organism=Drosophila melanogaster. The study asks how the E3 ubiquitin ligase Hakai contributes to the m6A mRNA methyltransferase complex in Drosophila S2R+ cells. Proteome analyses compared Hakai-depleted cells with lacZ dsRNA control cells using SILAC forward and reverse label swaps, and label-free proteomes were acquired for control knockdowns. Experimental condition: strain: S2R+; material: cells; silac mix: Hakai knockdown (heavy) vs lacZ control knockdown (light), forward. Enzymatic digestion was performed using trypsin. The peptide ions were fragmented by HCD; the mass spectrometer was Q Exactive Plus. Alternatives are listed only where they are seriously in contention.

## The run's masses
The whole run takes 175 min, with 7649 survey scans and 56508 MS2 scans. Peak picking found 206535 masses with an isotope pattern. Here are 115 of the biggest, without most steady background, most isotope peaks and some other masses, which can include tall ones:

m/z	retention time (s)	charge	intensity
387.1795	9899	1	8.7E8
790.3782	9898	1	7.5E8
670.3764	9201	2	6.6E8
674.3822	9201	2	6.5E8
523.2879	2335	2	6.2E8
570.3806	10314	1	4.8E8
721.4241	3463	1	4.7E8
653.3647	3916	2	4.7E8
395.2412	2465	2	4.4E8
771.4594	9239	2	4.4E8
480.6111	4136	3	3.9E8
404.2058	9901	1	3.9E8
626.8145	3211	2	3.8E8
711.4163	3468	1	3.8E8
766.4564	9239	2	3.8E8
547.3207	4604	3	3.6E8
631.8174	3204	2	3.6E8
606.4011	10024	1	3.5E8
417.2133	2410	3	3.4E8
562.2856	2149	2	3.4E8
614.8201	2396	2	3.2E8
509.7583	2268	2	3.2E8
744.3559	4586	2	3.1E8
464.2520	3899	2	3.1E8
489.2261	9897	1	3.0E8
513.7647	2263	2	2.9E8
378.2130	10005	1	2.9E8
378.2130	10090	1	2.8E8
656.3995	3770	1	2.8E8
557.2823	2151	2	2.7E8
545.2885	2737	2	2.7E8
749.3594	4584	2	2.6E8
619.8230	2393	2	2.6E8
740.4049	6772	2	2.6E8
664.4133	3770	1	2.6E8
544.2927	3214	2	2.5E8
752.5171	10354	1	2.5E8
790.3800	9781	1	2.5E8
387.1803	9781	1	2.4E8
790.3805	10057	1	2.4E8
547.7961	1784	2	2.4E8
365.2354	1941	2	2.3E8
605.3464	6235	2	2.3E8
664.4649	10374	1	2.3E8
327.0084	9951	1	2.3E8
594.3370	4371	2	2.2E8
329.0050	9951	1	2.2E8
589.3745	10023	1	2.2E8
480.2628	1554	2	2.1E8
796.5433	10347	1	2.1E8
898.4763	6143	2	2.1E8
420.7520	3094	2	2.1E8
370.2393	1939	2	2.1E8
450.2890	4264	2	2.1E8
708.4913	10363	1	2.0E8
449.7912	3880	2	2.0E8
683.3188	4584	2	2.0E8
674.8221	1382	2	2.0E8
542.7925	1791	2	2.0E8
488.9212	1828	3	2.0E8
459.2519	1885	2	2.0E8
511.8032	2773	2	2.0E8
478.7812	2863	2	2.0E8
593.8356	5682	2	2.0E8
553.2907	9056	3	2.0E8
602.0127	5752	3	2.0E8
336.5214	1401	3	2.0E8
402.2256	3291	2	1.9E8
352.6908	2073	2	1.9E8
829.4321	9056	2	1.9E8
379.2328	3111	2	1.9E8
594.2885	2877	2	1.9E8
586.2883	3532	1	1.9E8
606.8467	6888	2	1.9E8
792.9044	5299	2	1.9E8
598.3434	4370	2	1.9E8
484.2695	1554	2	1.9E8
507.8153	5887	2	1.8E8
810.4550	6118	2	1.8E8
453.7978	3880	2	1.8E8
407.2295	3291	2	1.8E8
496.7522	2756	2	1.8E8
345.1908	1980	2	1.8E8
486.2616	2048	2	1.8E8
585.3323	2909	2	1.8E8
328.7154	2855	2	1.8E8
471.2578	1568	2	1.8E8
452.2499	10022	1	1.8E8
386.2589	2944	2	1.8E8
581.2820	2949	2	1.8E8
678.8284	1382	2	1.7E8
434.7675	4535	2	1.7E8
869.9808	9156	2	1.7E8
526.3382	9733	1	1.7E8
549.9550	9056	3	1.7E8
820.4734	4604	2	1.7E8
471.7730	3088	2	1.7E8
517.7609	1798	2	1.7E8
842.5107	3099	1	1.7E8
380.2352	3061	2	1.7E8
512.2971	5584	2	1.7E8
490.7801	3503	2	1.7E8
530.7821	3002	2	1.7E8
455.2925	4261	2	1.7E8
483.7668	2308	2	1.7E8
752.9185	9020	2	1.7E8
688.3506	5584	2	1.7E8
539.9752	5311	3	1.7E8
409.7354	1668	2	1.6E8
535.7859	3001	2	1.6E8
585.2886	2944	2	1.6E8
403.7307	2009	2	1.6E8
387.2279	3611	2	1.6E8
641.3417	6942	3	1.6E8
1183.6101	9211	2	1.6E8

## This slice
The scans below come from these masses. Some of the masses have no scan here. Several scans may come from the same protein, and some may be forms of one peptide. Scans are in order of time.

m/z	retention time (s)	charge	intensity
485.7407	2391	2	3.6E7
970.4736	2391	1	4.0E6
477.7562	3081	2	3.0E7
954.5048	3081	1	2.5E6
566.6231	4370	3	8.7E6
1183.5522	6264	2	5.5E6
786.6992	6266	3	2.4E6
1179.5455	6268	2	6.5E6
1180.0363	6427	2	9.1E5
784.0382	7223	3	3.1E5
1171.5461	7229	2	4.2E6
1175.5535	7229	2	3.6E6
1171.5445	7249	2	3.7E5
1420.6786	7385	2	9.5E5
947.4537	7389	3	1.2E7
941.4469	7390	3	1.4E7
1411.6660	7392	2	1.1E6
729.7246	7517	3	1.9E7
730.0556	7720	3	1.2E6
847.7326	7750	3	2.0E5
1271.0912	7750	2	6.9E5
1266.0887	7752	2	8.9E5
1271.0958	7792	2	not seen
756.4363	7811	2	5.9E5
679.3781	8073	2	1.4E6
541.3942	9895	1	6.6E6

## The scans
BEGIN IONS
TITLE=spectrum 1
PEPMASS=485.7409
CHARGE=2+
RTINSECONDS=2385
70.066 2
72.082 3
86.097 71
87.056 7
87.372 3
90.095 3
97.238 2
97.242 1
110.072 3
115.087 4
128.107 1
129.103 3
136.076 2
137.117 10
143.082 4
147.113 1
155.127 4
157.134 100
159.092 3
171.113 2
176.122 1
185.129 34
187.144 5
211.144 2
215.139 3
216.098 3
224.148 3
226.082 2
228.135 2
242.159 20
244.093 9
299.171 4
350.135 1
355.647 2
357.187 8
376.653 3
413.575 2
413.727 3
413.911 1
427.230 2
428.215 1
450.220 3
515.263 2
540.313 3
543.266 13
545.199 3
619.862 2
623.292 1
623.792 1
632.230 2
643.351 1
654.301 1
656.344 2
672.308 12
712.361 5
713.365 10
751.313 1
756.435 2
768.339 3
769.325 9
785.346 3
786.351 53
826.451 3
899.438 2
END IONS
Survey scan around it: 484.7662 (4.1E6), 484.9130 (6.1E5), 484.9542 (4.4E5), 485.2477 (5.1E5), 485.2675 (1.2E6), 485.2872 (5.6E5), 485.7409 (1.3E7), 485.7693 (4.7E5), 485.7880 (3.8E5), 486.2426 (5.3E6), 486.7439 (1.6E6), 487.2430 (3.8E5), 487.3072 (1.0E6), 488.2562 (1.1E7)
What each peak is:
y1 155.127
y2 242.159
y3 357.187
y4 543.266
y5 672.308
y6 786.351
y7 899.438
y7^2+ 450.220
b2 185.129
b3 299.171
b4 428.215
y1-18 137.117
y2-18 224.148
y5-18 654.301
y6-18 768.339
y6-17 769.325
a2 157.134
int. NE-28 216.098
int. NE-18 226.082
int. LN 228.135
int. NE 244.093
int. NEWD 545.199
imm. L/I 86.097
imm. N 87.056
imm. W 159.092
Sequence: ALNEWDSK[+8.0142]
Confidence in the match: almost certain, 99%
Source protein: Eukaryotic translation initiation factor 3 subunit D-1 (eIF3d1, Q9VCK0) (or a close relative)

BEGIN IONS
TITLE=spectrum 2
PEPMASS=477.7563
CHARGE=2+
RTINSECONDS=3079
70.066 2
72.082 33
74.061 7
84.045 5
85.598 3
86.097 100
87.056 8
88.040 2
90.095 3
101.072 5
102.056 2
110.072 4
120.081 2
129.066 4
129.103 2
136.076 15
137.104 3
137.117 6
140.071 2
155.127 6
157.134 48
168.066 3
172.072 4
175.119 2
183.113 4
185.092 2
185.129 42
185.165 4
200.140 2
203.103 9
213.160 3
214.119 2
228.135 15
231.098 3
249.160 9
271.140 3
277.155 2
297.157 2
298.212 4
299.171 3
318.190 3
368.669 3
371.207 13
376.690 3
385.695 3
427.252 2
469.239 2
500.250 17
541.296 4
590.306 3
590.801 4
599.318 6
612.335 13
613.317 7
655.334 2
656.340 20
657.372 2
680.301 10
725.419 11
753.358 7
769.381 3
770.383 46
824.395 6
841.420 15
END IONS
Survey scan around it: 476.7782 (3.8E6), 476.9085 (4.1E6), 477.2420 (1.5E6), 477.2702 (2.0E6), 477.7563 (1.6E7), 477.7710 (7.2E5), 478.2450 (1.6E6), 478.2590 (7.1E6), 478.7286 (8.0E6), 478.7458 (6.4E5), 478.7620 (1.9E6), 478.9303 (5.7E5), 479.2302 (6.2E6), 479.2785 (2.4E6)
What each peak is:
y2 371.207
y3 500.250
y4 599.318
y5 656.340
y6^2+ 385.695
y7 841.420
b2 185.129
b3 299.171
b7 770.383
y6-18^2+ 376.690
y7-17 824.395
b7-17 753.358
a2 157.134
prec-17^2+ 469.239
int. NG 172.072
int. NGV 271.140
imm. V 72.082
imm. E-18 84.045
imm. L/I 86.097
imm. N 87.056
imm. E 102.056
Sequence: LANGVEWR[+10.0083]
Confidence in the match: almost certain, 99%
Source protein: Eukaryotic translation initiation factor 3 subunit D-1 (eIF3d1, Q9VCK0)

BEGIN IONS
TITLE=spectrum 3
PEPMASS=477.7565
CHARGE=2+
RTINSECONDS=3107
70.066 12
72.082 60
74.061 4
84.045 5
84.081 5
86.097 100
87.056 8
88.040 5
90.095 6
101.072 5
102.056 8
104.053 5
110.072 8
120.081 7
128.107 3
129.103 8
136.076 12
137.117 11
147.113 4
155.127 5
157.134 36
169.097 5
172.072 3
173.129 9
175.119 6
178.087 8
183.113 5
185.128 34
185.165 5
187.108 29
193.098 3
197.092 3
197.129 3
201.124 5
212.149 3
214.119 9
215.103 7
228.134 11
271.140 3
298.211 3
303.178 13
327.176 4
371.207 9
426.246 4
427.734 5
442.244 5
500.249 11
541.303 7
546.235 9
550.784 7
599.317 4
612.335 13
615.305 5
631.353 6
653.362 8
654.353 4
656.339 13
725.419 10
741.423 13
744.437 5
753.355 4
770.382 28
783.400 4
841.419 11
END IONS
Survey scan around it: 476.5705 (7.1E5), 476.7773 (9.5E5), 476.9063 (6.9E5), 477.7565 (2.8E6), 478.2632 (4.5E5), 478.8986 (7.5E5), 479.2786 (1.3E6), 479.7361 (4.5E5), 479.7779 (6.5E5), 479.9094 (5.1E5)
The same precursor as scan 2 and at about the same time. Recurring here: scan 2's b2, b7, y2, y3, y4, y5 and y7.
What each peak is:
y2 371.207
y3 500.249
y4 599.317
y5 656.339
y7 841.419
b2 185.128
b7 770.382
b7-17 753.355
a2 157.134
int. NG 172.072
int. NGV 271.140
imm. V 72.082
imm. E-18 84.045
imm. L/I 86.097
imm. N 87.056
imm. E 102.056
Sequence: LANGVEWR[+10.0083]
Confidence in the match: almost certain, 99%
Source protein: Eukaryotic translation initiation factor 3 subunit D-1 (eIF3d1, Q9VCK0)

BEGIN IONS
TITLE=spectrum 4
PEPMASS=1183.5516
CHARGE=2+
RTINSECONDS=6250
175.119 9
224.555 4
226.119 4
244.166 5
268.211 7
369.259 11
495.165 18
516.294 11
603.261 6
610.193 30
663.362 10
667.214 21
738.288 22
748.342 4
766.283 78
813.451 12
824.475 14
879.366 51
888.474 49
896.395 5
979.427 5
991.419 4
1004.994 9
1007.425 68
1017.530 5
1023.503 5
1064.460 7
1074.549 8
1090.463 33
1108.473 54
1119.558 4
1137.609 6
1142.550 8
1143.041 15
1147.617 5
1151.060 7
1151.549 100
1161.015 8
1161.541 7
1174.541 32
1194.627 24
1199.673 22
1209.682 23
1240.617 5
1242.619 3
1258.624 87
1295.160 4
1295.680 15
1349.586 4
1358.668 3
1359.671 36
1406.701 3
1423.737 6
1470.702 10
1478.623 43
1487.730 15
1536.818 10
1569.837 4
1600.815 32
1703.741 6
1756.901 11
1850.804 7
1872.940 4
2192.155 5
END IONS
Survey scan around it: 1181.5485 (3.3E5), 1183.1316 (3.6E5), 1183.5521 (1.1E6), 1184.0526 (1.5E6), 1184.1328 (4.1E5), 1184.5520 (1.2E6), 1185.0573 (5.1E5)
What each peak is:
y2 268.211
y3 369.259
y4 516.294
y5 663.362
y7 888.474
y11 1258.624
y12 1359.671
y13 1487.730
y14 1600.815
y16 1756.901
y18^2+ 1004.994
b3 495.165
b4 610.193
b5 667.214
b6 766.283
b7 879.366
b8 1007.425
b9 1108.473
b10^2+ 603.261
b12 1349.586
b13 1478.623
b15 1703.741
b16 1850.804
y7-64 824.475
y11-64 1194.627
y11-18 1240.617
y12-64 1295.680
y13-64 1423.737
y13-17 1470.702
y14-64 1536.818
b9-18 1090.463
a6 738.288
a8 979.427
prec-64^2+ 1151.549
prec-18^2+ 1174.541
int. PQ 226.119
Sequence: C[+125.0477]EHDGVLQTPSGEPQFM[+15.9949]TIK[+8.0142]
Confidence in the match: almost certain, 99%
Source protein: Eukaryotic translation initiation factor 3 subunit D-1 (eIF3d1, Q9VCK0)

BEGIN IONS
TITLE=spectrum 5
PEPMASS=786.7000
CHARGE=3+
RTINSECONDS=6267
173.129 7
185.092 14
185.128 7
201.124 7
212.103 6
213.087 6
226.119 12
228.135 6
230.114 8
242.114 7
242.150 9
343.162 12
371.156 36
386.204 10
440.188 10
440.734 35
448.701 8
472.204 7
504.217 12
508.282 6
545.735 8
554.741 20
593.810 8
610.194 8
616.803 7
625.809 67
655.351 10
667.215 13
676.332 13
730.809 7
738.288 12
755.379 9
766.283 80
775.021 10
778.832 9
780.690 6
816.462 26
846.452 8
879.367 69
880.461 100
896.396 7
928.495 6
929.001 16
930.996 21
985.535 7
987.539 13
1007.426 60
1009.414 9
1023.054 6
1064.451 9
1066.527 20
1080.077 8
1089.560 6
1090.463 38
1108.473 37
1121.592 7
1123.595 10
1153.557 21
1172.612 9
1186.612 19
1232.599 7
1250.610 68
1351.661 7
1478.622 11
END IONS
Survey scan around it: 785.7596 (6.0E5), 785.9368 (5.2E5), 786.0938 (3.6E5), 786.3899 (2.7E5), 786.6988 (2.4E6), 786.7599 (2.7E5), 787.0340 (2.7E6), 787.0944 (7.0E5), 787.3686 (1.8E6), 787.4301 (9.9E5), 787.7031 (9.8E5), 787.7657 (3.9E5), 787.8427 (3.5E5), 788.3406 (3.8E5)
Relative to scan 4, the neutral mass is about 8.01 Da lighter. The peaks in common include scan 4's b4, b5, b6, b7, b8, b9 and b13. Moved by the same mass: scan 4's y4 to 508.282, y5 to 655.351, y7 to 880.461, y11 to 1250.610, y12 to 1351.661.
What each peak is:
y4 508.282
y5 655.351
y7 880.461
y7^2+ 440.734
y9 1066.527
y10 1153.557
y11 1250.610
y11^2+ 625.809
y12 1351.661
y12^2+ 676.332
b4 610.194
b5 667.215
b6 766.283
b7 879.367
b7^2+ 440.188
b8 1007.426
b8^2+ 504.217
b9 1108.473
b9^2+ 554.741
b13 1478.622
y7-64 816.462
y10-64 1089.560
y11-64 1186.612
y11-18 1232.599
y11-64^2+ 593.810
y11-18^2+ 616.803
b9-18 1090.463
b9-18^2+ 545.735
b13-18^2+ 730.809
a6 738.288
prec-18^3+ 780.690
int. PS 185.092
int. QT-18 212.103
int. PQ 226.119
int. QT 230.114
int. PSG 242.114
int. LQ 242.150
int. TPSG 343.162
int. PSGE 371.156
Sequence: C[+125.0477]EHDGVLQTPSGEPQFM[+15.9949]TIK
Confidence in the match: almost certain, 99%
Source protein: Eukaryotic translation initiation factor 3 subunit D-1 (eIF3d1, Q9VCK0)

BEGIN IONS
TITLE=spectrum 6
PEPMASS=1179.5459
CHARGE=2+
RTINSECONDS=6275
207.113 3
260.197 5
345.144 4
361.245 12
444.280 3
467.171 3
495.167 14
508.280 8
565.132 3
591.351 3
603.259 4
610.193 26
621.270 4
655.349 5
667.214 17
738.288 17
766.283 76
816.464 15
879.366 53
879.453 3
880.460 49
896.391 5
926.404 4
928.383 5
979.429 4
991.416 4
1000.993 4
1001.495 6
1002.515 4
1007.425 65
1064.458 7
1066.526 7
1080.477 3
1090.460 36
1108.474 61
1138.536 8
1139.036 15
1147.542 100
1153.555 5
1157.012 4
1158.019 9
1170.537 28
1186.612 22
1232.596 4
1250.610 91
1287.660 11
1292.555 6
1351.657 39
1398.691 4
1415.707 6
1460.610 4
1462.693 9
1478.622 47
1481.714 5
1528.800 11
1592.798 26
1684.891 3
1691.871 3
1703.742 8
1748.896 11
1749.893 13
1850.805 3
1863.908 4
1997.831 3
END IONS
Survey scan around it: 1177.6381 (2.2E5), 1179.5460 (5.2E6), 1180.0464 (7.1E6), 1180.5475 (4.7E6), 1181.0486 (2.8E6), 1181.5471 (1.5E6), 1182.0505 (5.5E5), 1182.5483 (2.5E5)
Same neutral mass as scan 5, at another charge and at about the same time. Recurring here: scan 5's b13, y4, y5, y7, y9, y10, y11 and y12.
What each peak is:
y2 260.197
y3 361.245
y4 508.280
y5 655.349
y7 880.460
y9 1066.526
y10 1153.555
y11 1250.610
y12 1351.657
y14 1592.798
y15 1691.871
y16 1748.896
y17 1863.908
y18^2+ 1000.993
b3 495.167
b4 610.193
b5 667.214
b6 766.283
b7 879.366
b8 1007.425
b9 1108.474
b11 1292.555
b13 1478.622
b15 1703.742
b16 1850.805
b17 1997.831
y4-64 444.280
y5-64 591.351
y7-64 816.464
y11-64 1186.612
y11-18 1232.596
y12-64 1287.660
y13-17 1462.693
y14-64 1528.800
y16-64 1684.891
b9-18 1090.460
b13-18 1460.610
a3 467.171
a6 738.288
a8 979.429
a9 1080.477
prec-64^2+ 1147.542
prec-18^2+ 1170.537
int. PQFM[+15.9949]T 621.270
y18^2+ isotope 1001.495
y16 isotope 1749.893
Sequence: C[+125.0477]EHDGVLQTPSGEPQFM[+15.9949]TIK
Confidence in the match: almost certain, 99%
Source protein: Eukaryotic translation initiation factor 3 subunit D-1 (eIF3d1, Q9VCK0)

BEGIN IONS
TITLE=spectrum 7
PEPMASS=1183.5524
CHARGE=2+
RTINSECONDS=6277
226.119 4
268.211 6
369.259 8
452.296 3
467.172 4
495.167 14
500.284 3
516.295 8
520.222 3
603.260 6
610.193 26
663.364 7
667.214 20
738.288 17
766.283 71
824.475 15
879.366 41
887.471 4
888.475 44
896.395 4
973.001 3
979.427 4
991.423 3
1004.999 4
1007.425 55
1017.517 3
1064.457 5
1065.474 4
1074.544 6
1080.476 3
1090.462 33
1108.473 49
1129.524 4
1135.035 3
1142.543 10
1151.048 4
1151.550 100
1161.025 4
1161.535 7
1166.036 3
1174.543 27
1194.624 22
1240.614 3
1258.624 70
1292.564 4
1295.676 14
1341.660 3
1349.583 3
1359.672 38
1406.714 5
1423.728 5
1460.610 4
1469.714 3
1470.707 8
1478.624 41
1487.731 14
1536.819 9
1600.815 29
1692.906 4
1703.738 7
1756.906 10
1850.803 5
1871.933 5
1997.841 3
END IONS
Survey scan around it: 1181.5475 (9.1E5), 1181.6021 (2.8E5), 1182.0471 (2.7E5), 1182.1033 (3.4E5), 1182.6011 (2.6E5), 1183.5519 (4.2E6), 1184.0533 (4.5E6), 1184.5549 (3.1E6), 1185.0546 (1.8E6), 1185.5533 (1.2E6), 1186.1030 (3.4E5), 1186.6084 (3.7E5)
The same precursor as scan 4 and at about the same time. The peaks in common include scan 4's y5, y7, y11, y12, y13, y14, y16 and y18^2+.
What each peak is:
y2 268.211
y3 369.259
y4 516.295
y5 663.364
y7 888.475
y8 1017.517
y9 1074.544
y11 1258.624
y12 1359.672
y13 1487.731
y14 1600.815
y16 1756.906
y17 1871.933
y18^2+ 1004.999
b3 495.167
b4 610.193
b5 667.214
b6 766.283
b7 879.366
b8 1007.425
b9 1108.473
b11 1292.564
b12 1349.583
b13 1478.624
b15 1703.738
b16 1850.803
b17 1997.841
y4-64 452.296
y7-64 824.475
y11-64 1194.624
y11-18 1240.614
y12-64 1295.676
y12-18 1341.660
y13-64 1423.728
y13-18 1469.714
y13-17 1470.707
y14-64 1536.819
y16-64 1692.906
y18-64^2+ 973.001
b9-18 1090.462
b13-18 1460.610
a3 467.172
a6 738.288
a8 979.427
a9 1080.476
prec-64^2+ 1151.550
prec-18^2+ 1174.543
int. PQ 226.119
int. PQFM[+15.9949] 520.222
Sequence: C[+125.0477]EHDGVLQTPSGEPQFM[+15.9949]TIK[+8.0142]
Confidence in the match: almost certain, 99%
Source protein: Eukaryotic translation initiation factor 3 subunit D-1 (eIF3d1, Q9VCK0)

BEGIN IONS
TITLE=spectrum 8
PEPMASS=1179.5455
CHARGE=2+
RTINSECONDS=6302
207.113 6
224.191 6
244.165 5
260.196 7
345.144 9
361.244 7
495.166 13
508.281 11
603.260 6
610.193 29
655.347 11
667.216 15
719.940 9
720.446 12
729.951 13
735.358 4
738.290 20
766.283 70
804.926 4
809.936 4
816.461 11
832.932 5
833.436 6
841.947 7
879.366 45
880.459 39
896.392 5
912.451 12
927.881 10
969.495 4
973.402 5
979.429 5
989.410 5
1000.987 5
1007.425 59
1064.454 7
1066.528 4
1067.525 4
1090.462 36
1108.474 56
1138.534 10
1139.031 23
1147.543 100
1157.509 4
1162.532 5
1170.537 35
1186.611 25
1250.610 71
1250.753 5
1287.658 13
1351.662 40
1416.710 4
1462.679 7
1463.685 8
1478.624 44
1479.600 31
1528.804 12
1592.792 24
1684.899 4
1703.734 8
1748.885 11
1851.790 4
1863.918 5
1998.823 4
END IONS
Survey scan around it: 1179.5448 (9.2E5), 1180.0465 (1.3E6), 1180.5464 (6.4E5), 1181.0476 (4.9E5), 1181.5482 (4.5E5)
The same precursor as scan 6 and at about the same time. The peaks in common include scan 6's y7, y9, y11, y12, y14, y16, y17 and y18^2+.
What each peak is:
y2 260.196
y3 361.244
y4 508.281
y5 655.347
y7 880.459
y9 1066.528
y11 1250.610
y12 1351.662
y14 1592.792
y16 1748.885
y17 1863.918
y18^2+ 1000.987
b3 495.166
b4 610.193
b5 667.216
b6 766.283
b7 879.366
b8 1007.425
b9 1108.474
b10^2+ 603.260
b13 1478.624
b15 1703.734
y7-64 816.461
y11-64 1186.611
y12-64 1287.658
y13-17 1462.679
y14-64 1528.804
y16-64 1684.899
b8-18 989.410
b9-18 1090.462
a6 738.290
a8 979.429
prec-64^2+ 1147.543
prec-18^2+ 1170.537
y9 isotope 1067.525
y13-17 isotope 1463.685
Sequence: C[+125.0477]EHDGVLQTPSGEPQFM[+15.9949]TIK
Confidence in the match: almost certain, 99%
Source protein: Eukaryotic translation initiation factor 3 subunit D-1 (eIF3d1, Q9VCK0)

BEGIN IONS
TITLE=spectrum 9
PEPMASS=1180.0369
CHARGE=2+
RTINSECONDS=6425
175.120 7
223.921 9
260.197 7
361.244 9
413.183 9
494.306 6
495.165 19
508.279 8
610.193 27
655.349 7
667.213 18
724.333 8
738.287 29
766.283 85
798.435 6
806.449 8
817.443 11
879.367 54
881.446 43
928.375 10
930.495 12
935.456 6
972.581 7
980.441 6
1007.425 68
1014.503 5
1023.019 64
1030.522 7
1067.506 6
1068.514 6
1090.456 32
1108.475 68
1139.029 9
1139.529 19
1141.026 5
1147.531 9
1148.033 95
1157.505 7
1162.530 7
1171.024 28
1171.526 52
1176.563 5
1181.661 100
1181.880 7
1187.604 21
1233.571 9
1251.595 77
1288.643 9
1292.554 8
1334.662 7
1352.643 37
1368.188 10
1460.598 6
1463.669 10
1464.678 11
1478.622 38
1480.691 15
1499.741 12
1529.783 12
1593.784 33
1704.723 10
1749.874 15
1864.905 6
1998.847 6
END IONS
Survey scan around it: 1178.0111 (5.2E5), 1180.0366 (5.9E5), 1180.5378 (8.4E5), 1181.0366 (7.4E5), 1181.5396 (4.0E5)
Against scan 5, this peptide measures about 0.98 Da heavier. The peaks in common include scan 5's b5, b6, b7, b8, b9, b13, y4 and y5. Shifted by that mass: that scan's y7 to 881.446, y9 to 1067.506, y11 to 1251.595, y12 to 1352.643.
What each peak is:
y2 260.197
y3 361.244
y4 508.279
y5 655.349
y7 881.446
y9 1067.506
y11 1251.595
y12 1352.643
y13 1480.691
y14 1593.784
y16 1749.874
y17 1864.905
b3 495.165
b4 610.193
b5 667.213
b6 766.283
b7 879.367
b8 1007.425
b9 1108.475
b11 1292.554
b13 1478.622
b15 1704.723
y7-64 817.443
y11-18 1233.571
y12-64 1288.643
y13-17 1463.669
y14-64 1529.783
b9-18 1090.456
b13-18 1460.598
a6 738.287
prec-64^2+ 1148.033
prec-18^2+ 1171.024
prec-17^2+ 1171.526
y9 isotope 1068.514
y13-17 isotope 1464.678
Sequence: C[+125.0477]EHDGVLQTPSGEPQ[+0.9840]FM[+15.9949]TIK
Confidence in the match: almost certain, 98%
Source protein: Eukaryotic translation initiation factor 3 subunit D-1 (eIF3d1, Q9VCK0)

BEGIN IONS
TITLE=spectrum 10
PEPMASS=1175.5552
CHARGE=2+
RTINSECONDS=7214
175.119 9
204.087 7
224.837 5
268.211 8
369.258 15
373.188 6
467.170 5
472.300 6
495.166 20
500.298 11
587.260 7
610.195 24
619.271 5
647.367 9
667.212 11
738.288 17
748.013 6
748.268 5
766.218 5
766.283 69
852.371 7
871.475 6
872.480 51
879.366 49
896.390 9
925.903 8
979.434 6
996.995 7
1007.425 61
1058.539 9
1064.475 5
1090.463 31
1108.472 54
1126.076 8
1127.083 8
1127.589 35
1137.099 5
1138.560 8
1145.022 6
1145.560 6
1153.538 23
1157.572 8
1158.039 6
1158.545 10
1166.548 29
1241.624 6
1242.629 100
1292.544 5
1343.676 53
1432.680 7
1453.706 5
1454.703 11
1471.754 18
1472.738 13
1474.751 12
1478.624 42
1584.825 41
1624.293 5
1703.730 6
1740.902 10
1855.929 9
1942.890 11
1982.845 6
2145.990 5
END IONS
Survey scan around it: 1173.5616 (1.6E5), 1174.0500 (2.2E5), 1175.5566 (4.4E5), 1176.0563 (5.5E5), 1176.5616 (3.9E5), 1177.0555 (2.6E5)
Against scan 4, the neutral mass is about 15.99 Da lighter. The peaks in common include that scan's b6, b7, b8, b9, b13, b15, y2 and y3. Moved by the same mass: scan 4's y4 to 500.298, y5 to 647.367, y7 to 872.480, y11 to 1242.629, y12 to 1343.676.
What each peak is:
y2 268.211
y3 369.258
y4 500.298
y5 647.367
y7 872.480
y9 1058.539
y10 1145.560
y11 1242.629
y12 1343.676
y14 1584.825
y16 1740.902
y17 1855.929
y18^2+ 996.995
b3 495.166
b4 610.195
b5 667.212
b6 766.283
b7 879.366
b8 1007.425
b9 1108.472
b11 1292.544
b13 1478.624
b15 1703.730
b15^2+ 852.371
b16^2+ 925.903
y13-18 1453.706
y13-17 1454.703
b6-18 748.268
b9-18 1090.463
a3 467.170
a6 738.288
a8 979.434
prec-18^2+ 1166.548
int. PQF 373.188
Sequence: C[+125.0477]EHDGVLQTPSGEPQFMTIK[+8.0142]
Confidence in the match: almost certain, 99%
Source protein: Eukaryotic translation initiation factor 3 subunit D-1 (eIF3d1, Q9VCK0)

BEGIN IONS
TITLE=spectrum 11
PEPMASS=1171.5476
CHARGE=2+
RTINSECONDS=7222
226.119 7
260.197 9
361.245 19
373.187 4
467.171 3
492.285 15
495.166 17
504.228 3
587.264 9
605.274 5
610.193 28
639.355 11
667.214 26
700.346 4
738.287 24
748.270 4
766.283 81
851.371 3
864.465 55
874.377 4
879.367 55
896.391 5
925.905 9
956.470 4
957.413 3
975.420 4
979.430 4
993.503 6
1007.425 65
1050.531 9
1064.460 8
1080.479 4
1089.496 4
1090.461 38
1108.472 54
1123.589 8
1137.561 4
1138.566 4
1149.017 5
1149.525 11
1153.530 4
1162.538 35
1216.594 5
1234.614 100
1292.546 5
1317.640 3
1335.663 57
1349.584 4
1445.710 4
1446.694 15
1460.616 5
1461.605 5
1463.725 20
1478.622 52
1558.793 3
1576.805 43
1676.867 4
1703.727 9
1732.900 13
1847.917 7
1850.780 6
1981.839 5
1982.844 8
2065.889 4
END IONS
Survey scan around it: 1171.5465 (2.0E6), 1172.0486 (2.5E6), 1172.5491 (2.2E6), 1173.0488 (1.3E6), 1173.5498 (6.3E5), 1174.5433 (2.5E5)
Compared with scan 10, the neutral mass is about 8.02 Da lighter. Shared peaks include that scan's b5, b6, b7, b8, b9, b13, b15 and b16^2+. Shifted by that mass: scan 10's y2 to 260.197, y3 to 361.245, y4 to 492.285, y5 to 639.355, y7 to 864.465.
What each peak is:
y2 260.197
y3 361.245
y4 492.285
y5 639.355
y7 864.465
y8 993.503
y9 1050.531
y10 1137.561
y11 1234.614
y12 1335.663
y13 1463.725
y14 1576.805
y16 1732.900
y17 1847.917
b3 495.166
b4 610.193
b5 667.214
b6 766.283
b7 879.367
b8 1007.425
b9 1108.472
b12 1349.584
b13 1478.622
b15 1703.727
b16^2+ 925.905
b17 1981.839
y11-18 1216.594
y12-18 1317.640
y13-18 1445.710
y13-17 1446.694
y14-18 1558.793
b6-18 748.270
b9-18 1090.461
b13-18 1460.616
b13-17 1461.605
a3 467.171
a6 738.287
a7 851.371
a8 979.430
a9 1080.479
prec-18^2+ 1162.538
int. PQ 226.119
int. PQF 373.187
int. PQFM 504.228
int. PQFMT 605.274
y10 isotope 1138.566
b17 isotope 1982.844
Sequence: C[+125.0477]EHDGVLQTPSGEPQFMTIK
Confidence in the match: almost certain, 99%
Source protein: Eukaryotic translation initiation factor 3 subunit D-1 (eIF3d1, Q9VCK0)

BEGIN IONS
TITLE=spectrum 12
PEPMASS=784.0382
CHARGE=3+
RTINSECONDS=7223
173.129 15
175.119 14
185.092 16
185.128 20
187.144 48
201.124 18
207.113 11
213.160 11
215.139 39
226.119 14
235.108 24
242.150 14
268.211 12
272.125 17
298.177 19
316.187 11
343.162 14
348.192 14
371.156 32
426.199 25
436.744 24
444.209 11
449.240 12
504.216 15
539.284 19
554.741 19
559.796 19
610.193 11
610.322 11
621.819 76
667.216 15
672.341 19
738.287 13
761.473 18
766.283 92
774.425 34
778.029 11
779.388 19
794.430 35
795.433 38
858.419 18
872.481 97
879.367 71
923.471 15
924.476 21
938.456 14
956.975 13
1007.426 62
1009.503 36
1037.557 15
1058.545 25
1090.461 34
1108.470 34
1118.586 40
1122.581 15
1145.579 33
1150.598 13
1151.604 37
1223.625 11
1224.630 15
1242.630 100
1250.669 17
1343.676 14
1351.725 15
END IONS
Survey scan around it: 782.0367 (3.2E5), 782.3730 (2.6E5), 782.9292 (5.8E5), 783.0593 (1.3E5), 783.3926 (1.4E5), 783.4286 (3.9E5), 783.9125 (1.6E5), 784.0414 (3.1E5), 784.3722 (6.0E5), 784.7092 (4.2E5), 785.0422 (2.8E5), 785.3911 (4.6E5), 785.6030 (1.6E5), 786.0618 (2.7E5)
The same neutral mass as scan 10, at another charge and at about the same time. Recurring here: that scan's b8, b9, y2, y7, y9, y10, y11 and y12.
What each peak is:
y2 268.211
y7 872.481
y7^2+ 436.744
y9 1058.545
y10 1145.579
y11 1242.630
y11^2+ 621.819
y12 1343.676
y12^2+ 672.341
b4 610.193
b5 667.216
b6 766.283
b7 879.367
b8 1007.426
b8^2+ 504.216
b9 1108.470
b9^2+ 554.741
y11-18 1224.630
b9-18 1090.461
a6 738.287
prec-18^3+ 778.029
int. PS 185.092
int. TI-28 187.144
int. VL 213.160
int. TI 215.139
int. PQ 226.119
int. LQ 242.150
int. DGV 272.125
int. TPSG 343.162
int. PSGE 371.156
Sequence: C[+125.0477]EHDGVLQTPSGEPQFMTIK[+8.0142]
Confidence in the match: almost certain, 99%
Source protein: Eukaryotic translation initiation factor 3 subunit D-1 (eIF3d1, Q9VCK0)

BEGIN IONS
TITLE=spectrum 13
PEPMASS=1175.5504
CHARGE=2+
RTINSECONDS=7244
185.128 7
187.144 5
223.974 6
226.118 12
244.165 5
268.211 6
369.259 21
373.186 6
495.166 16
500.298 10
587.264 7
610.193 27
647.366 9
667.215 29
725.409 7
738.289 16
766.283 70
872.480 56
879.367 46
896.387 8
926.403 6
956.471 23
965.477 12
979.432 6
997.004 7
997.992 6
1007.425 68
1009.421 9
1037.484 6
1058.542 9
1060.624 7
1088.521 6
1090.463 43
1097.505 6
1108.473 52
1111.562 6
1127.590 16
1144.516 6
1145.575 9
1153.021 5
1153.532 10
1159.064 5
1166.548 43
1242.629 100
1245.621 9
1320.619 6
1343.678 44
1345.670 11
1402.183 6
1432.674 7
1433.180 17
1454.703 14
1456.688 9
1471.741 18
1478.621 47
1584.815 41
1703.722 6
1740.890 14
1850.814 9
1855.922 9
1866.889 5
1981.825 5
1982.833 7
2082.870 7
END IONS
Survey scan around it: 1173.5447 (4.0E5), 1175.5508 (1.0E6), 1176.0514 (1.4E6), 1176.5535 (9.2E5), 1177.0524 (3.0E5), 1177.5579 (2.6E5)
The same neutral mass as scan 12, in a different charge state and at about the same time. Recurring here: scan 12's b8, b9, y2, y7, y9, y10, y11 and y12.
What each peak is:
y2 268.211
y3 369.259
y4 500.298
y5 647.366
y7 872.480
y9 1058.542
y10 1145.575
y11 1242.629
y12 1343.678
y13 1471.741
y14 1584.815
y17 1855.922
y18^2+ 997.004
b3 495.166
b4 610.193
b5 667.215
b6 766.283
b7 879.367
b8 1007.425
b9 1108.473
b13 1478.621
b15 1703.722
b16 1850.814
b17 1981.825
y13-17 1454.703
b9-18 1090.463
a6 738.289
a8 979.432
prec-18^2+ 1166.548
int. PQ 226.118
int. PQF 373.186
b17 isotope 1982.833
Sequence: C[+125.0477]EHDGVLQTPSGEPQFMTIK[+8.0142]
Confidence in the match: almost certain, 99%
Source protein: Eukaryotic translation initiation factor 3 subunit D-1 (eIF3d1, Q9VCK0)

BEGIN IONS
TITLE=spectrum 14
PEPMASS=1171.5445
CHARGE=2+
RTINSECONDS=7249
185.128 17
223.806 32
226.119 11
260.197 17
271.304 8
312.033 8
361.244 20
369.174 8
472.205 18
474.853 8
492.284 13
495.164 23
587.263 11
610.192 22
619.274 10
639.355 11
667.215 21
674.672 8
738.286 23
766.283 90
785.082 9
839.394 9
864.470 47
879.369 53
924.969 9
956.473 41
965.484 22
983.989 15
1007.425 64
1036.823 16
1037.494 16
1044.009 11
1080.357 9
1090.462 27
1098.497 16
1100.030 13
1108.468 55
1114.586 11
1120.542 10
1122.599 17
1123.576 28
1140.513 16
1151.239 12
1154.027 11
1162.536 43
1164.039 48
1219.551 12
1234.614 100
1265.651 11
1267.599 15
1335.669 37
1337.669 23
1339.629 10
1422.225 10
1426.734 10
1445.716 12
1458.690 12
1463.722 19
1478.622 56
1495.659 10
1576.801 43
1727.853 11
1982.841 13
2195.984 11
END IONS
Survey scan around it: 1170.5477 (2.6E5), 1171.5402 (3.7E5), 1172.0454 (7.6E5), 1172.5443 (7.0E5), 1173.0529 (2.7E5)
Same precursor as scan 11 and at about the same time. Recurring here: that scan's y3, y4, y5, y7, y11, y12, y13 and y14.
What each peak is:
y2 260.197
y3 361.244
y4 492.284
y5 639.355
y7 864.470
y11 1234.614
y12 1335.669
y13 1463.722
y14 1576.801
b3 495.164
b4 610.192
b5 667.215
b6 766.283
b7 879.369
b8 1007.425
b9 1108.468
b13 1478.622
b19 2195.984
b19^2+ 1098.497
y10-17 1120.542
y13-18 1445.716
y18-18^2+ 983.989
b9-18 1090.462
a6 738.286
prec-18^2+ 1162.536
int. PQ 226.119
Sequence: C[+125.0477]EHDGVLQTPSGEPQFMTIK
Confidence in the match: almost certain, 99%
Source protein: Eukaryotic translation initiation factor 3 subunit D-1 (eIF3d1, Q9VCK0)

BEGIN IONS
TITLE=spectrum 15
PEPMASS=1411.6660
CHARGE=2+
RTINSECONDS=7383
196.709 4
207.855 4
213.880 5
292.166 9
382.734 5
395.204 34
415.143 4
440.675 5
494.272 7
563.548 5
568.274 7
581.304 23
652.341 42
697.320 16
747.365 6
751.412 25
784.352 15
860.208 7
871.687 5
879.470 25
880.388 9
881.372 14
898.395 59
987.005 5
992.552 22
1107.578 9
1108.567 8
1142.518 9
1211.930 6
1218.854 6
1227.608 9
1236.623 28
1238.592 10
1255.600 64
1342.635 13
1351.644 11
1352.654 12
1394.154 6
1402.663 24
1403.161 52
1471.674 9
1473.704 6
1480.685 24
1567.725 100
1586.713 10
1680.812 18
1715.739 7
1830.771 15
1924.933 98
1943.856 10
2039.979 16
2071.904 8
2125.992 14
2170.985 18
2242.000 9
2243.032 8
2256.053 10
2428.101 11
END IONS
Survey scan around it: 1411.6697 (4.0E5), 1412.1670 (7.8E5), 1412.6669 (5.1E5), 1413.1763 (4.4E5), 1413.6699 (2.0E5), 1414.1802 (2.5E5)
What each peak is:
y3 395.204
y4 494.272
y5 581.304
y6 652.341
y7 751.412
y8 879.470
y9 992.552
y10 1107.578
y11 1236.623
y12 1351.644
y13 1480.685
y14 1567.725
y15 1680.812
y17 1924.933
y19 2125.992
b2 292.166
b4 568.274
b5 697.320
b6 784.352
b7 898.395
b9 1142.518
b10 1255.600
b11 1342.635
b12 1471.674
b13 1586.713
b14 1715.739
b15 1830.771
b16 1943.856
b17 2071.904
b18 2170.985
b19 2242.000
b21 2428.101
b7-18 880.388
b7-17 881.372
a10 1227.608
prec-18^2+ 1402.663
prec-17^2+ 1403.161
y12 isotope 1352.654
Sequence: YKFEESNPFISEDEDIQVASVGYR
Confidence in the match: almost certain, 99%
Source protein: Eukaryotic translation initiation factor 3 subunit D-1 (eIF3d1, Q9VCK0)

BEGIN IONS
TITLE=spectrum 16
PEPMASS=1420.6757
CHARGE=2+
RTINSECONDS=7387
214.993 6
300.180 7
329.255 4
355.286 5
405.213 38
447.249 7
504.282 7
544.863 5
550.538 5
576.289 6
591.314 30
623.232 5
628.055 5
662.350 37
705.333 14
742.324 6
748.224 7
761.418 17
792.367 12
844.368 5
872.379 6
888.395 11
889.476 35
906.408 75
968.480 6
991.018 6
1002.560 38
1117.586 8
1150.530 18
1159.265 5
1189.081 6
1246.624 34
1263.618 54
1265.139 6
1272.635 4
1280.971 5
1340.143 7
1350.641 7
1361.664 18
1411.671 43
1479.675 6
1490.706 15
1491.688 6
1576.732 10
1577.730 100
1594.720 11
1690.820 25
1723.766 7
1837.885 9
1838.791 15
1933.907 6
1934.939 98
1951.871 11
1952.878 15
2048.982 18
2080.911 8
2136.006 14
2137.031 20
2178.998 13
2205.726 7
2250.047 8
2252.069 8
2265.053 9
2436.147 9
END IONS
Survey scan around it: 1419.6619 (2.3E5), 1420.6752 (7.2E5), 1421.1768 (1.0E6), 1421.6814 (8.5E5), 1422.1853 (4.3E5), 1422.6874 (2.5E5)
What each peak is:
y3 405.213
y4 504.282
y5 591.314
y6 662.350
y7 761.418
y8 889.476
y9 1002.560
y10 1117.586
y11 1246.624
y12 1361.664
y13 1490.706
y14 1577.730
y15 1690.820
y16 1837.885
y17 1934.939
y18 2048.982
y19 2136.006
y20 2265.053
b2 300.180
b3 447.249
b4 576.289
b5 705.333
b6 792.367
b7 906.408
b9 1150.530
b10 1263.618
b11 1350.641
b12 1479.675
b13 1594.720
b14 1723.766
b15 1838.791
b16 1951.871
b18 2178.998
b19 2250.047
b21 2436.147
b7-18 888.395
prec-18^2+ 1411.671
b16 isotope 1952.878
Sequence: YK[+8.0142]FEESNPFISEDEDIQVASVGYR[+10.0083]
Confidence in the match: almost certain, 99%
Source protein: Eukaryotic translation initiation factor 3 subunit D-1 (eIF3d1, Q9VCK0)

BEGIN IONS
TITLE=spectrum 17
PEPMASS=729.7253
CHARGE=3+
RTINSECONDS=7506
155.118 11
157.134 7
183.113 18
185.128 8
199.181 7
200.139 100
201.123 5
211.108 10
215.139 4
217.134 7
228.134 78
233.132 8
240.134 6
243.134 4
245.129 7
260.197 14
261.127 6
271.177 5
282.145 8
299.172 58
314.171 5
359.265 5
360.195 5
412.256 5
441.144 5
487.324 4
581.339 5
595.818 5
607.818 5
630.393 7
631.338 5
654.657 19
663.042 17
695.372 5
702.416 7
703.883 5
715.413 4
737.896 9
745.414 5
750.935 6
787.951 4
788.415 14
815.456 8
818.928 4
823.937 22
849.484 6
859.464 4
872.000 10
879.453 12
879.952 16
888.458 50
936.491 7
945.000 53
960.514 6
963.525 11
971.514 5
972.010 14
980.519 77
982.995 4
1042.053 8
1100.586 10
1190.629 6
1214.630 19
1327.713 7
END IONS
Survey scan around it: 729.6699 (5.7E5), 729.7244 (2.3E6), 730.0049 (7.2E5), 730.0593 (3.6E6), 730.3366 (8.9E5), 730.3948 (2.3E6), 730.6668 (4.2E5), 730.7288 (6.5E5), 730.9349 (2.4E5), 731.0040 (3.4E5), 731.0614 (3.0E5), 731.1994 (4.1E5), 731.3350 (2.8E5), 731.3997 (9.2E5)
What each peak is:
y2 260.197
y3 359.265
y4 487.324
y6 702.416
y7 849.484
y8 963.525
y9 1100.586
y10 1214.630
y10^2+ 607.818
y11 1327.713
y12^2+ 737.896
y13^2+ 788.415
y14^2+ 823.937
y15^2+ 888.458
y16^2+ 945.000
y17^2+ 980.519
b2 228.134
b3 299.172
b4 412.256
y15-18^2+ 879.453
y15-17^2+ 879.952
y16-17^2+ 936.491
y17-18^2+ 971.514
y17-17^2+ 972.010
b2-17 211.108
b3-17 282.145
b7-18 695.372
a2 200.139
a3 271.177
int. LA-28 157.134
int. LA 185.128
int. IE-28 215.139
int. IE 243.134
int. AIE 314.171
Sequence: NLAIEATFINHNFSQQVLK
Confidence in the match: almost certain, 99%
Source protein: Eukaryotic translation initiation factor 3 subunit D-1 (eIF3d1, Q9VCK0)

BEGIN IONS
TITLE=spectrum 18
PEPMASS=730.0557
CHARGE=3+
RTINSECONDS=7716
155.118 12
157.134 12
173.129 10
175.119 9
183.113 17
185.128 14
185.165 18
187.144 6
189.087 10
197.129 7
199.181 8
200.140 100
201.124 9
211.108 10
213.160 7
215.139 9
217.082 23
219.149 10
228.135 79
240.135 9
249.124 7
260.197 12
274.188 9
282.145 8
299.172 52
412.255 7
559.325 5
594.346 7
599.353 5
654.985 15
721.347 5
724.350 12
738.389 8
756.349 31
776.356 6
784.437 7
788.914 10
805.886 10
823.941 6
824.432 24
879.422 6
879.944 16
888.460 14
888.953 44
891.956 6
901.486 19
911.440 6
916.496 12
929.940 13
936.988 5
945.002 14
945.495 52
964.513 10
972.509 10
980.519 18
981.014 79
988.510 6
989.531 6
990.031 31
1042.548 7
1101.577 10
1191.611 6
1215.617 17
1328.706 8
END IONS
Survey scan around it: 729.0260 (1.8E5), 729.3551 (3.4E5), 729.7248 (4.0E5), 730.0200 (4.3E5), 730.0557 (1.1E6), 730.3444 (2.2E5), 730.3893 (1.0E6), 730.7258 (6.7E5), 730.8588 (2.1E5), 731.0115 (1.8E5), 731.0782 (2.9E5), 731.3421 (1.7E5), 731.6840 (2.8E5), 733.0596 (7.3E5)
What each peak is:
y2 260.197
y8 964.513
y9 1101.577
y10 1215.617
y11 1328.706
y12^2+ 738.389
y13^2+ 788.914
y14^2+ 824.432
y15^2+ 888.953
y16^2+ 945.495
y17^2+ 981.014
b2 228.135
b3 299.172
b4 412.255
y15-18^2+ 879.944
y16-17^2+ 936.988
y17-17^2+ 972.509
b2-17 211.108
b3-17 282.145
a2 200.140
int. LA-28 157.134
int. LA 185.128
int. VL-28 185.165
int. VL 213.160
int. TF 249.124
Sequence: NLAIEATFINHNFSQQ[+0.9840]VLK
Confidence in the match: about even, 45%
Alternative assignments: NLAIEATFINHNFSQ[+0.9840]QVLK (less likely, 30%); NLAIEATFINHN[+0.9840]FSQQVLK (less likely, 20%)
Too few site-determining ions to place the modification firmly.
Source protein: Eukaryotic translation initiation factor 3 subunit D-1 (eIF3d1, Q9VCK0)

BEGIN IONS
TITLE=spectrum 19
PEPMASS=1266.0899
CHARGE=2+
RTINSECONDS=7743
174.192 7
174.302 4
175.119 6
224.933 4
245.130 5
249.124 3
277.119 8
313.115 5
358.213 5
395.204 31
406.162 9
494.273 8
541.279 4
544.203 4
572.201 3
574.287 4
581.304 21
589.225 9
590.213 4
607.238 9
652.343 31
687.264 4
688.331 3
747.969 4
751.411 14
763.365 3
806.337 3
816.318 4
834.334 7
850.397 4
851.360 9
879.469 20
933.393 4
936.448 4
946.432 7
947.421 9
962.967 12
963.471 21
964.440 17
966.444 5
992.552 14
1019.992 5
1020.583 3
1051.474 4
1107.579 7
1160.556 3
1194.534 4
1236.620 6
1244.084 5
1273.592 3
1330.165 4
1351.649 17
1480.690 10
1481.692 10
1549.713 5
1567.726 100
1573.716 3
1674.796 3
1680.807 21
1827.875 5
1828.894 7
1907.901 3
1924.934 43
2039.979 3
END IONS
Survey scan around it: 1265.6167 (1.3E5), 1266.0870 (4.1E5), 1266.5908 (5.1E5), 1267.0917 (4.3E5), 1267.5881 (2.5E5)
Relative to scan 15, the neutral mass is about 291.15 Da lighter. The peaks in common include scan 15's y9, y10, y11, y12, y13, y14, y15 and y17. Shifted by that mass: that scan's b4 to 277.119 (b2 here), b5 to 406.162 (b3 here), b7 to 607.238 (b5 here), b9 to 851.360 (b7 here), b10 to 964.440 (b8 here).
What each peak is:
y1 175.119
y3 395.204
y4 494.273
y5 581.304
y6 652.343
y7 751.411
y8 879.469
y9 992.552
y10 1107.579
y11 1236.620
y12 1351.649
y13 1480.690
y14 1567.726
y15 1680.807
y16 1827.875
y17 1924.934
y17^2+ 962.967
y18^2+ 1019.992
b2 277.119
b3 406.162
b5 607.238
b7 851.360
b8 964.440
b9 1051.474
y14-18 1549.713
y17-17 1907.901
b5-18 589.225
b5-17 590.213
b6-17 687.264
b7-17 834.334
b8-18 946.432
b8-17 947.421
a2 249.124
a8 936.448
int. PF 245.130
int. PFI 358.213
int. PFISE 574.287
y17^2+ isotope 963.471
y13 isotope 1481.692
y16 isotope 1828.894
Sequence: FEESNPFISEDEDIQVASVGYR
Confidence in the match: almost certain, 99%
Source protein: Eukaryotic translation initiation factor 3 subunit D-1 (eIF3d1, Q9VCK0)

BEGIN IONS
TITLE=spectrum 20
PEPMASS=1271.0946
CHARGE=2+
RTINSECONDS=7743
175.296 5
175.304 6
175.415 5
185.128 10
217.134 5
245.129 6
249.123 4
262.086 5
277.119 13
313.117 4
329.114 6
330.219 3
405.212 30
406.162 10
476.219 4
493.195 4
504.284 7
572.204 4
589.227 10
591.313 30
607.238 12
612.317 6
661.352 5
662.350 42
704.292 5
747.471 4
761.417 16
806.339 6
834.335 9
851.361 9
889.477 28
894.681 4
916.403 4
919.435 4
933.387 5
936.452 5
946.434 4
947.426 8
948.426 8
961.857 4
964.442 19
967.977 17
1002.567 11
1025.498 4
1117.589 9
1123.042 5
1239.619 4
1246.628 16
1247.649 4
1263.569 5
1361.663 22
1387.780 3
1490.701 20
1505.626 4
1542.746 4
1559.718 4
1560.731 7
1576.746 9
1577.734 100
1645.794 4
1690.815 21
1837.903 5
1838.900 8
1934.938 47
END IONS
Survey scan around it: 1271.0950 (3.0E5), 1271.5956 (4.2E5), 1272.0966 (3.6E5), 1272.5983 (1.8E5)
Relative to scan 19, the neutral mass is about 10.01 Da heavier. Shared peaks include scan 19's b2, b3, b5, b7 and b8. Moved by the same mass: that scan's y1 to 185.128, y3 to 405.212, y4 to 504.284, y5 to 591.313, y6 to 662.350.
What each peak is:
y1 185.128
y3 405.212
y4 504.284
y5 591.313
y6 662.350
y7 761.417
y8 889.477
y9 1002.567
y10 1117.589
y11 1246.628
y12 1361.663
y13 1490.701
y14 1577.734
y15 1690.815
y16 1837.903
y16^2+ 919.435
y17 1934.938
y17^2+ 967.977
b2 277.119
b3 406.162
b4 493.195
b5 607.238
b6 704.292
b7 851.361
b8 964.442
y14-18 1559.718
b5-18 589.227
b7-17 834.335
b8-18 946.434
b8-17 947.426
a2 249.123
a8 936.452
int. PF-28 217.134
int. PF 245.129
b8-17 isotope 948.426
y14-18 isotope 1560.731
y16 isotope 1838.900
Sequence: FEESNPFISEDEDIQVASVGYR[+10.0083]
Confidence in the match: almost certain, 99%
Source protein: Eukaryotic translation initiation factor 3 subunit D-1 (eIF3d1, Q9VCK0)

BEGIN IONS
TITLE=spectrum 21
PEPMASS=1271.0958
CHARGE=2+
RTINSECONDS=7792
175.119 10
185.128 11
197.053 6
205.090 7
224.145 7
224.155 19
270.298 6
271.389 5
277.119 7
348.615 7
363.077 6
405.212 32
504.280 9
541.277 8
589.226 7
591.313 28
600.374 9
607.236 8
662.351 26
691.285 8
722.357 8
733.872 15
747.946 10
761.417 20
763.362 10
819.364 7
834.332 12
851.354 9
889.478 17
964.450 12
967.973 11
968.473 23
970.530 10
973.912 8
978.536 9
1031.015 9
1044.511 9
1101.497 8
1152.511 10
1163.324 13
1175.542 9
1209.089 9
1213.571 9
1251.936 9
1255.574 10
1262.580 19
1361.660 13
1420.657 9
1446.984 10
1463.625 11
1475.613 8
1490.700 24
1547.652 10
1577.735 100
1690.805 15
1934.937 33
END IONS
The same precursor as scan 20. Recurring here: that scan's y7, y8, y12, y13, y14, y15, y17 and y17^2+.
What each peak is:
y1 185.128
y3 405.212
y4 504.280
y5 591.313
y6 662.351
y7 761.417
y8 889.478
y12 1361.660
y13 1490.700
y14 1577.735
y15 1690.805
y17 1934.937
y17^2+ 967.973
b2 277.119
b5 607.236
b7 851.354
b8 964.450
b5-18 589.226
b7-17 834.332
prec-17^2+ 1262.580
y17^2+ isotope 968.473
Sequence: FEESNPFISEDEDIQVASVGYR[+10.0083]
Confidence in the match: almost certain, 99%
Source protein: Eukaryotic translation initiation factor 3 subunit D-1 (eIF3d1, Q9VCK0)

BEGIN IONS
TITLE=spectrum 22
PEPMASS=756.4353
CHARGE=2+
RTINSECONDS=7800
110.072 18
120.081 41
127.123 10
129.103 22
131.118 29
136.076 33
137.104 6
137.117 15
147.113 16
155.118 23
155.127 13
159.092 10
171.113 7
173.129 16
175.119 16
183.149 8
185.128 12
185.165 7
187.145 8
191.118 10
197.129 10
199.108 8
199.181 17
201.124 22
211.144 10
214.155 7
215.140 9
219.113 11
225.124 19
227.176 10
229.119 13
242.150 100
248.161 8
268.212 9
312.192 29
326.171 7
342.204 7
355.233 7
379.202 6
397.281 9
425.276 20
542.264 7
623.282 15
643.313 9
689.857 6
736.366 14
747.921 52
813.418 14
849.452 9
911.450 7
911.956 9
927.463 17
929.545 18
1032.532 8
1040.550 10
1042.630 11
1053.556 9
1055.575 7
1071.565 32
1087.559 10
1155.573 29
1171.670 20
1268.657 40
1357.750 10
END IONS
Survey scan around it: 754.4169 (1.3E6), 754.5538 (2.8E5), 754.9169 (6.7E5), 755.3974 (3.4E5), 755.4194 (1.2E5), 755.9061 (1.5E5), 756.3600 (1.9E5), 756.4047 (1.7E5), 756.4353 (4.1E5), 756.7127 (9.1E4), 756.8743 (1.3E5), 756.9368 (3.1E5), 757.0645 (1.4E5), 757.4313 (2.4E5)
What each peak is:
y1 175.119
y9 929.545
y10 1042.630
y11 1171.670
y12 1357.750
b1 155.118
a1 127.123
prec-17^2+ 747.921
imm. W 159.092
Sequence: [+26.0157]-KWELGSDIVLVAR
Confidence in the match: less likely, 30%
Alternative assignments: anything else (more likely than not, 70%)
Source protein: Eukaryotic translation initiation factor 3 subunit D-1 (eIF3d1, Q9VCK0), if the peptide is right

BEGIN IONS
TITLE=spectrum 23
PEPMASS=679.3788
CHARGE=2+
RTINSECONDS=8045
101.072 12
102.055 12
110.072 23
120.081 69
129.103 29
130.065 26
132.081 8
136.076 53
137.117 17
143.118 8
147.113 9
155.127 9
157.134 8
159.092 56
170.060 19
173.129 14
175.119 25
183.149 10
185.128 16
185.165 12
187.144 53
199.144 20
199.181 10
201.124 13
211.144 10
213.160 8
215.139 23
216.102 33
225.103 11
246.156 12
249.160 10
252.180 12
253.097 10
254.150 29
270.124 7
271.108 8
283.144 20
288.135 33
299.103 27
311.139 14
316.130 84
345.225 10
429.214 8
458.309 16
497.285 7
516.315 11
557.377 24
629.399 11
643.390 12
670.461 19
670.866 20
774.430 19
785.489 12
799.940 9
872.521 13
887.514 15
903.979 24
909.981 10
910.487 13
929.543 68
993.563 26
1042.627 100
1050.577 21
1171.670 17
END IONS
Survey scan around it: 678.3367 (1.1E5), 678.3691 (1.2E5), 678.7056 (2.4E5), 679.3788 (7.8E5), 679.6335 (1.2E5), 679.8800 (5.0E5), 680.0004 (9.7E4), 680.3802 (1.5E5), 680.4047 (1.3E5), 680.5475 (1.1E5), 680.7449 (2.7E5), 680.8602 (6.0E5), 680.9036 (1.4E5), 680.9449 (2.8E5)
What each peak is:
y1 175.119
y2 246.156
y3 345.225
y4 458.309
y5 557.377
y6 670.461
y7 785.489
y8 872.521
y9 929.543
y10 1042.627
y11 1171.670
b2 316.130
b3 429.214
a2 288.135
prec-17^2+ 670.866
imm. E 102.055
imm. W 159.092
Sequence: WELGSDIVLVAR
Confidence in the match: almost certain, 99%
Source protein: Eukaryotic translation initiation factor 3 subunit D-1 (eIF3d1, Q9VCK0)

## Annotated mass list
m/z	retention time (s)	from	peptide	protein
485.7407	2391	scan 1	ALNEWDSK[+8.0142]	eIF3d1 (or a close relative)
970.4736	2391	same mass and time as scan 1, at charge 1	ALNEWDSK[+8.0142]	eIF3d1 (or a close relative)
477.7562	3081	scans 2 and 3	LANGVEWR[+10.0083]	eIF3d1
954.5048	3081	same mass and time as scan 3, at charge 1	LANGVEWR[+10.0083]	eIF3d1
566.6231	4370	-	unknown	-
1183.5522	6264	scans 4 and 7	C[+125.0477]EHDGVLQTPSGEPQFM[+15.9949]TIK[+8.0142]	eIF3d1
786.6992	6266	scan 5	C[+125.0477]EHDGVLQTPSGEPQFM[+15.9949]TIK	eIF3d1
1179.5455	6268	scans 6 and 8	C[+125.0477]EHDGVLQTPSGEPQFM[+15.9949]TIK	eIF3d1
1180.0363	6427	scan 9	C[+125.0477]EHDGVLQTPSGEPQ[+0.9840]FM[+15.9949]TIK	eIF3d1
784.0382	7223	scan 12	C[+125.0477]EHDGVLQTPSGEPQFMTIK[+8.0142]	eIF3d1
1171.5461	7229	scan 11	C[+125.0477]EHDGVLQTPSGEPQFMTIK	eIF3d1
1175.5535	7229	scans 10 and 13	C[+125.0477]EHDGVLQTPSGEPQFMTIK[+8.0142]	eIF3d1
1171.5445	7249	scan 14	C[+125.0477]EHDGVLQTPSGEPQFMTIK	eIF3d1
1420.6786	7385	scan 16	YK[+8.0142]FEESNPFISEDEDIQVASVGYR[+10.0083]	eIF3d1
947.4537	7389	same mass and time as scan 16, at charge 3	YK[+8.0142]FEESNPFISEDEDIQVASVGYR[+10.0083]	eIF3d1
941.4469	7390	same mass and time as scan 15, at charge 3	YKFEESNPFISEDEDIQVASVGYR	eIF3d1
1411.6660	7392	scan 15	YKFEESNPFISEDEDIQVASVGYR	eIF3d1
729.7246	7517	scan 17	NLAIEATFINHNFSQQVLK	eIF3d1
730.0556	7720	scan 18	NLAIEATFINHNFSQQ[+0.9840]VLK (site uncertain)	eIF3d1
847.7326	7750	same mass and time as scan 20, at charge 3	FEESNPFISEDEDIQVASVGYR[+10.0083]	eIF3d1
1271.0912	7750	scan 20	FEESNPFISEDEDIQVASVGYR[+10.0083]	eIF3d1
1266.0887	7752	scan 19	FEESNPFISEDEDIQVASVGYR	eIF3d1
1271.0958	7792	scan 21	FEESNPFISEDEDIQVASVGYR[+10.0083]	eIF3d1
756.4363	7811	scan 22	[+26.0157]-KWELGSDIVLVAR (only a guess)	eIF3d1, if the peptide is right
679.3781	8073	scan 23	WELGSDIVLVAR	eIF3d1
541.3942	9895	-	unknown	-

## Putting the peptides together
- Scans 1, 2, 3, 4, 5, 6, 7, 8, 9, 10, 11, 12, 13, 14, 15, 16, 17, 18, 19, 20, 21 and 23: 7 peptides of Eukaryotic translation initiation factor 3 subunit D-1 (eIF3d1, Q9VCK0). These scans cover residues 317-335, 343-366 and 370-417 of its 560 residues. 1 of the peptides could also come from a close relative. Scan 22 may belong here too.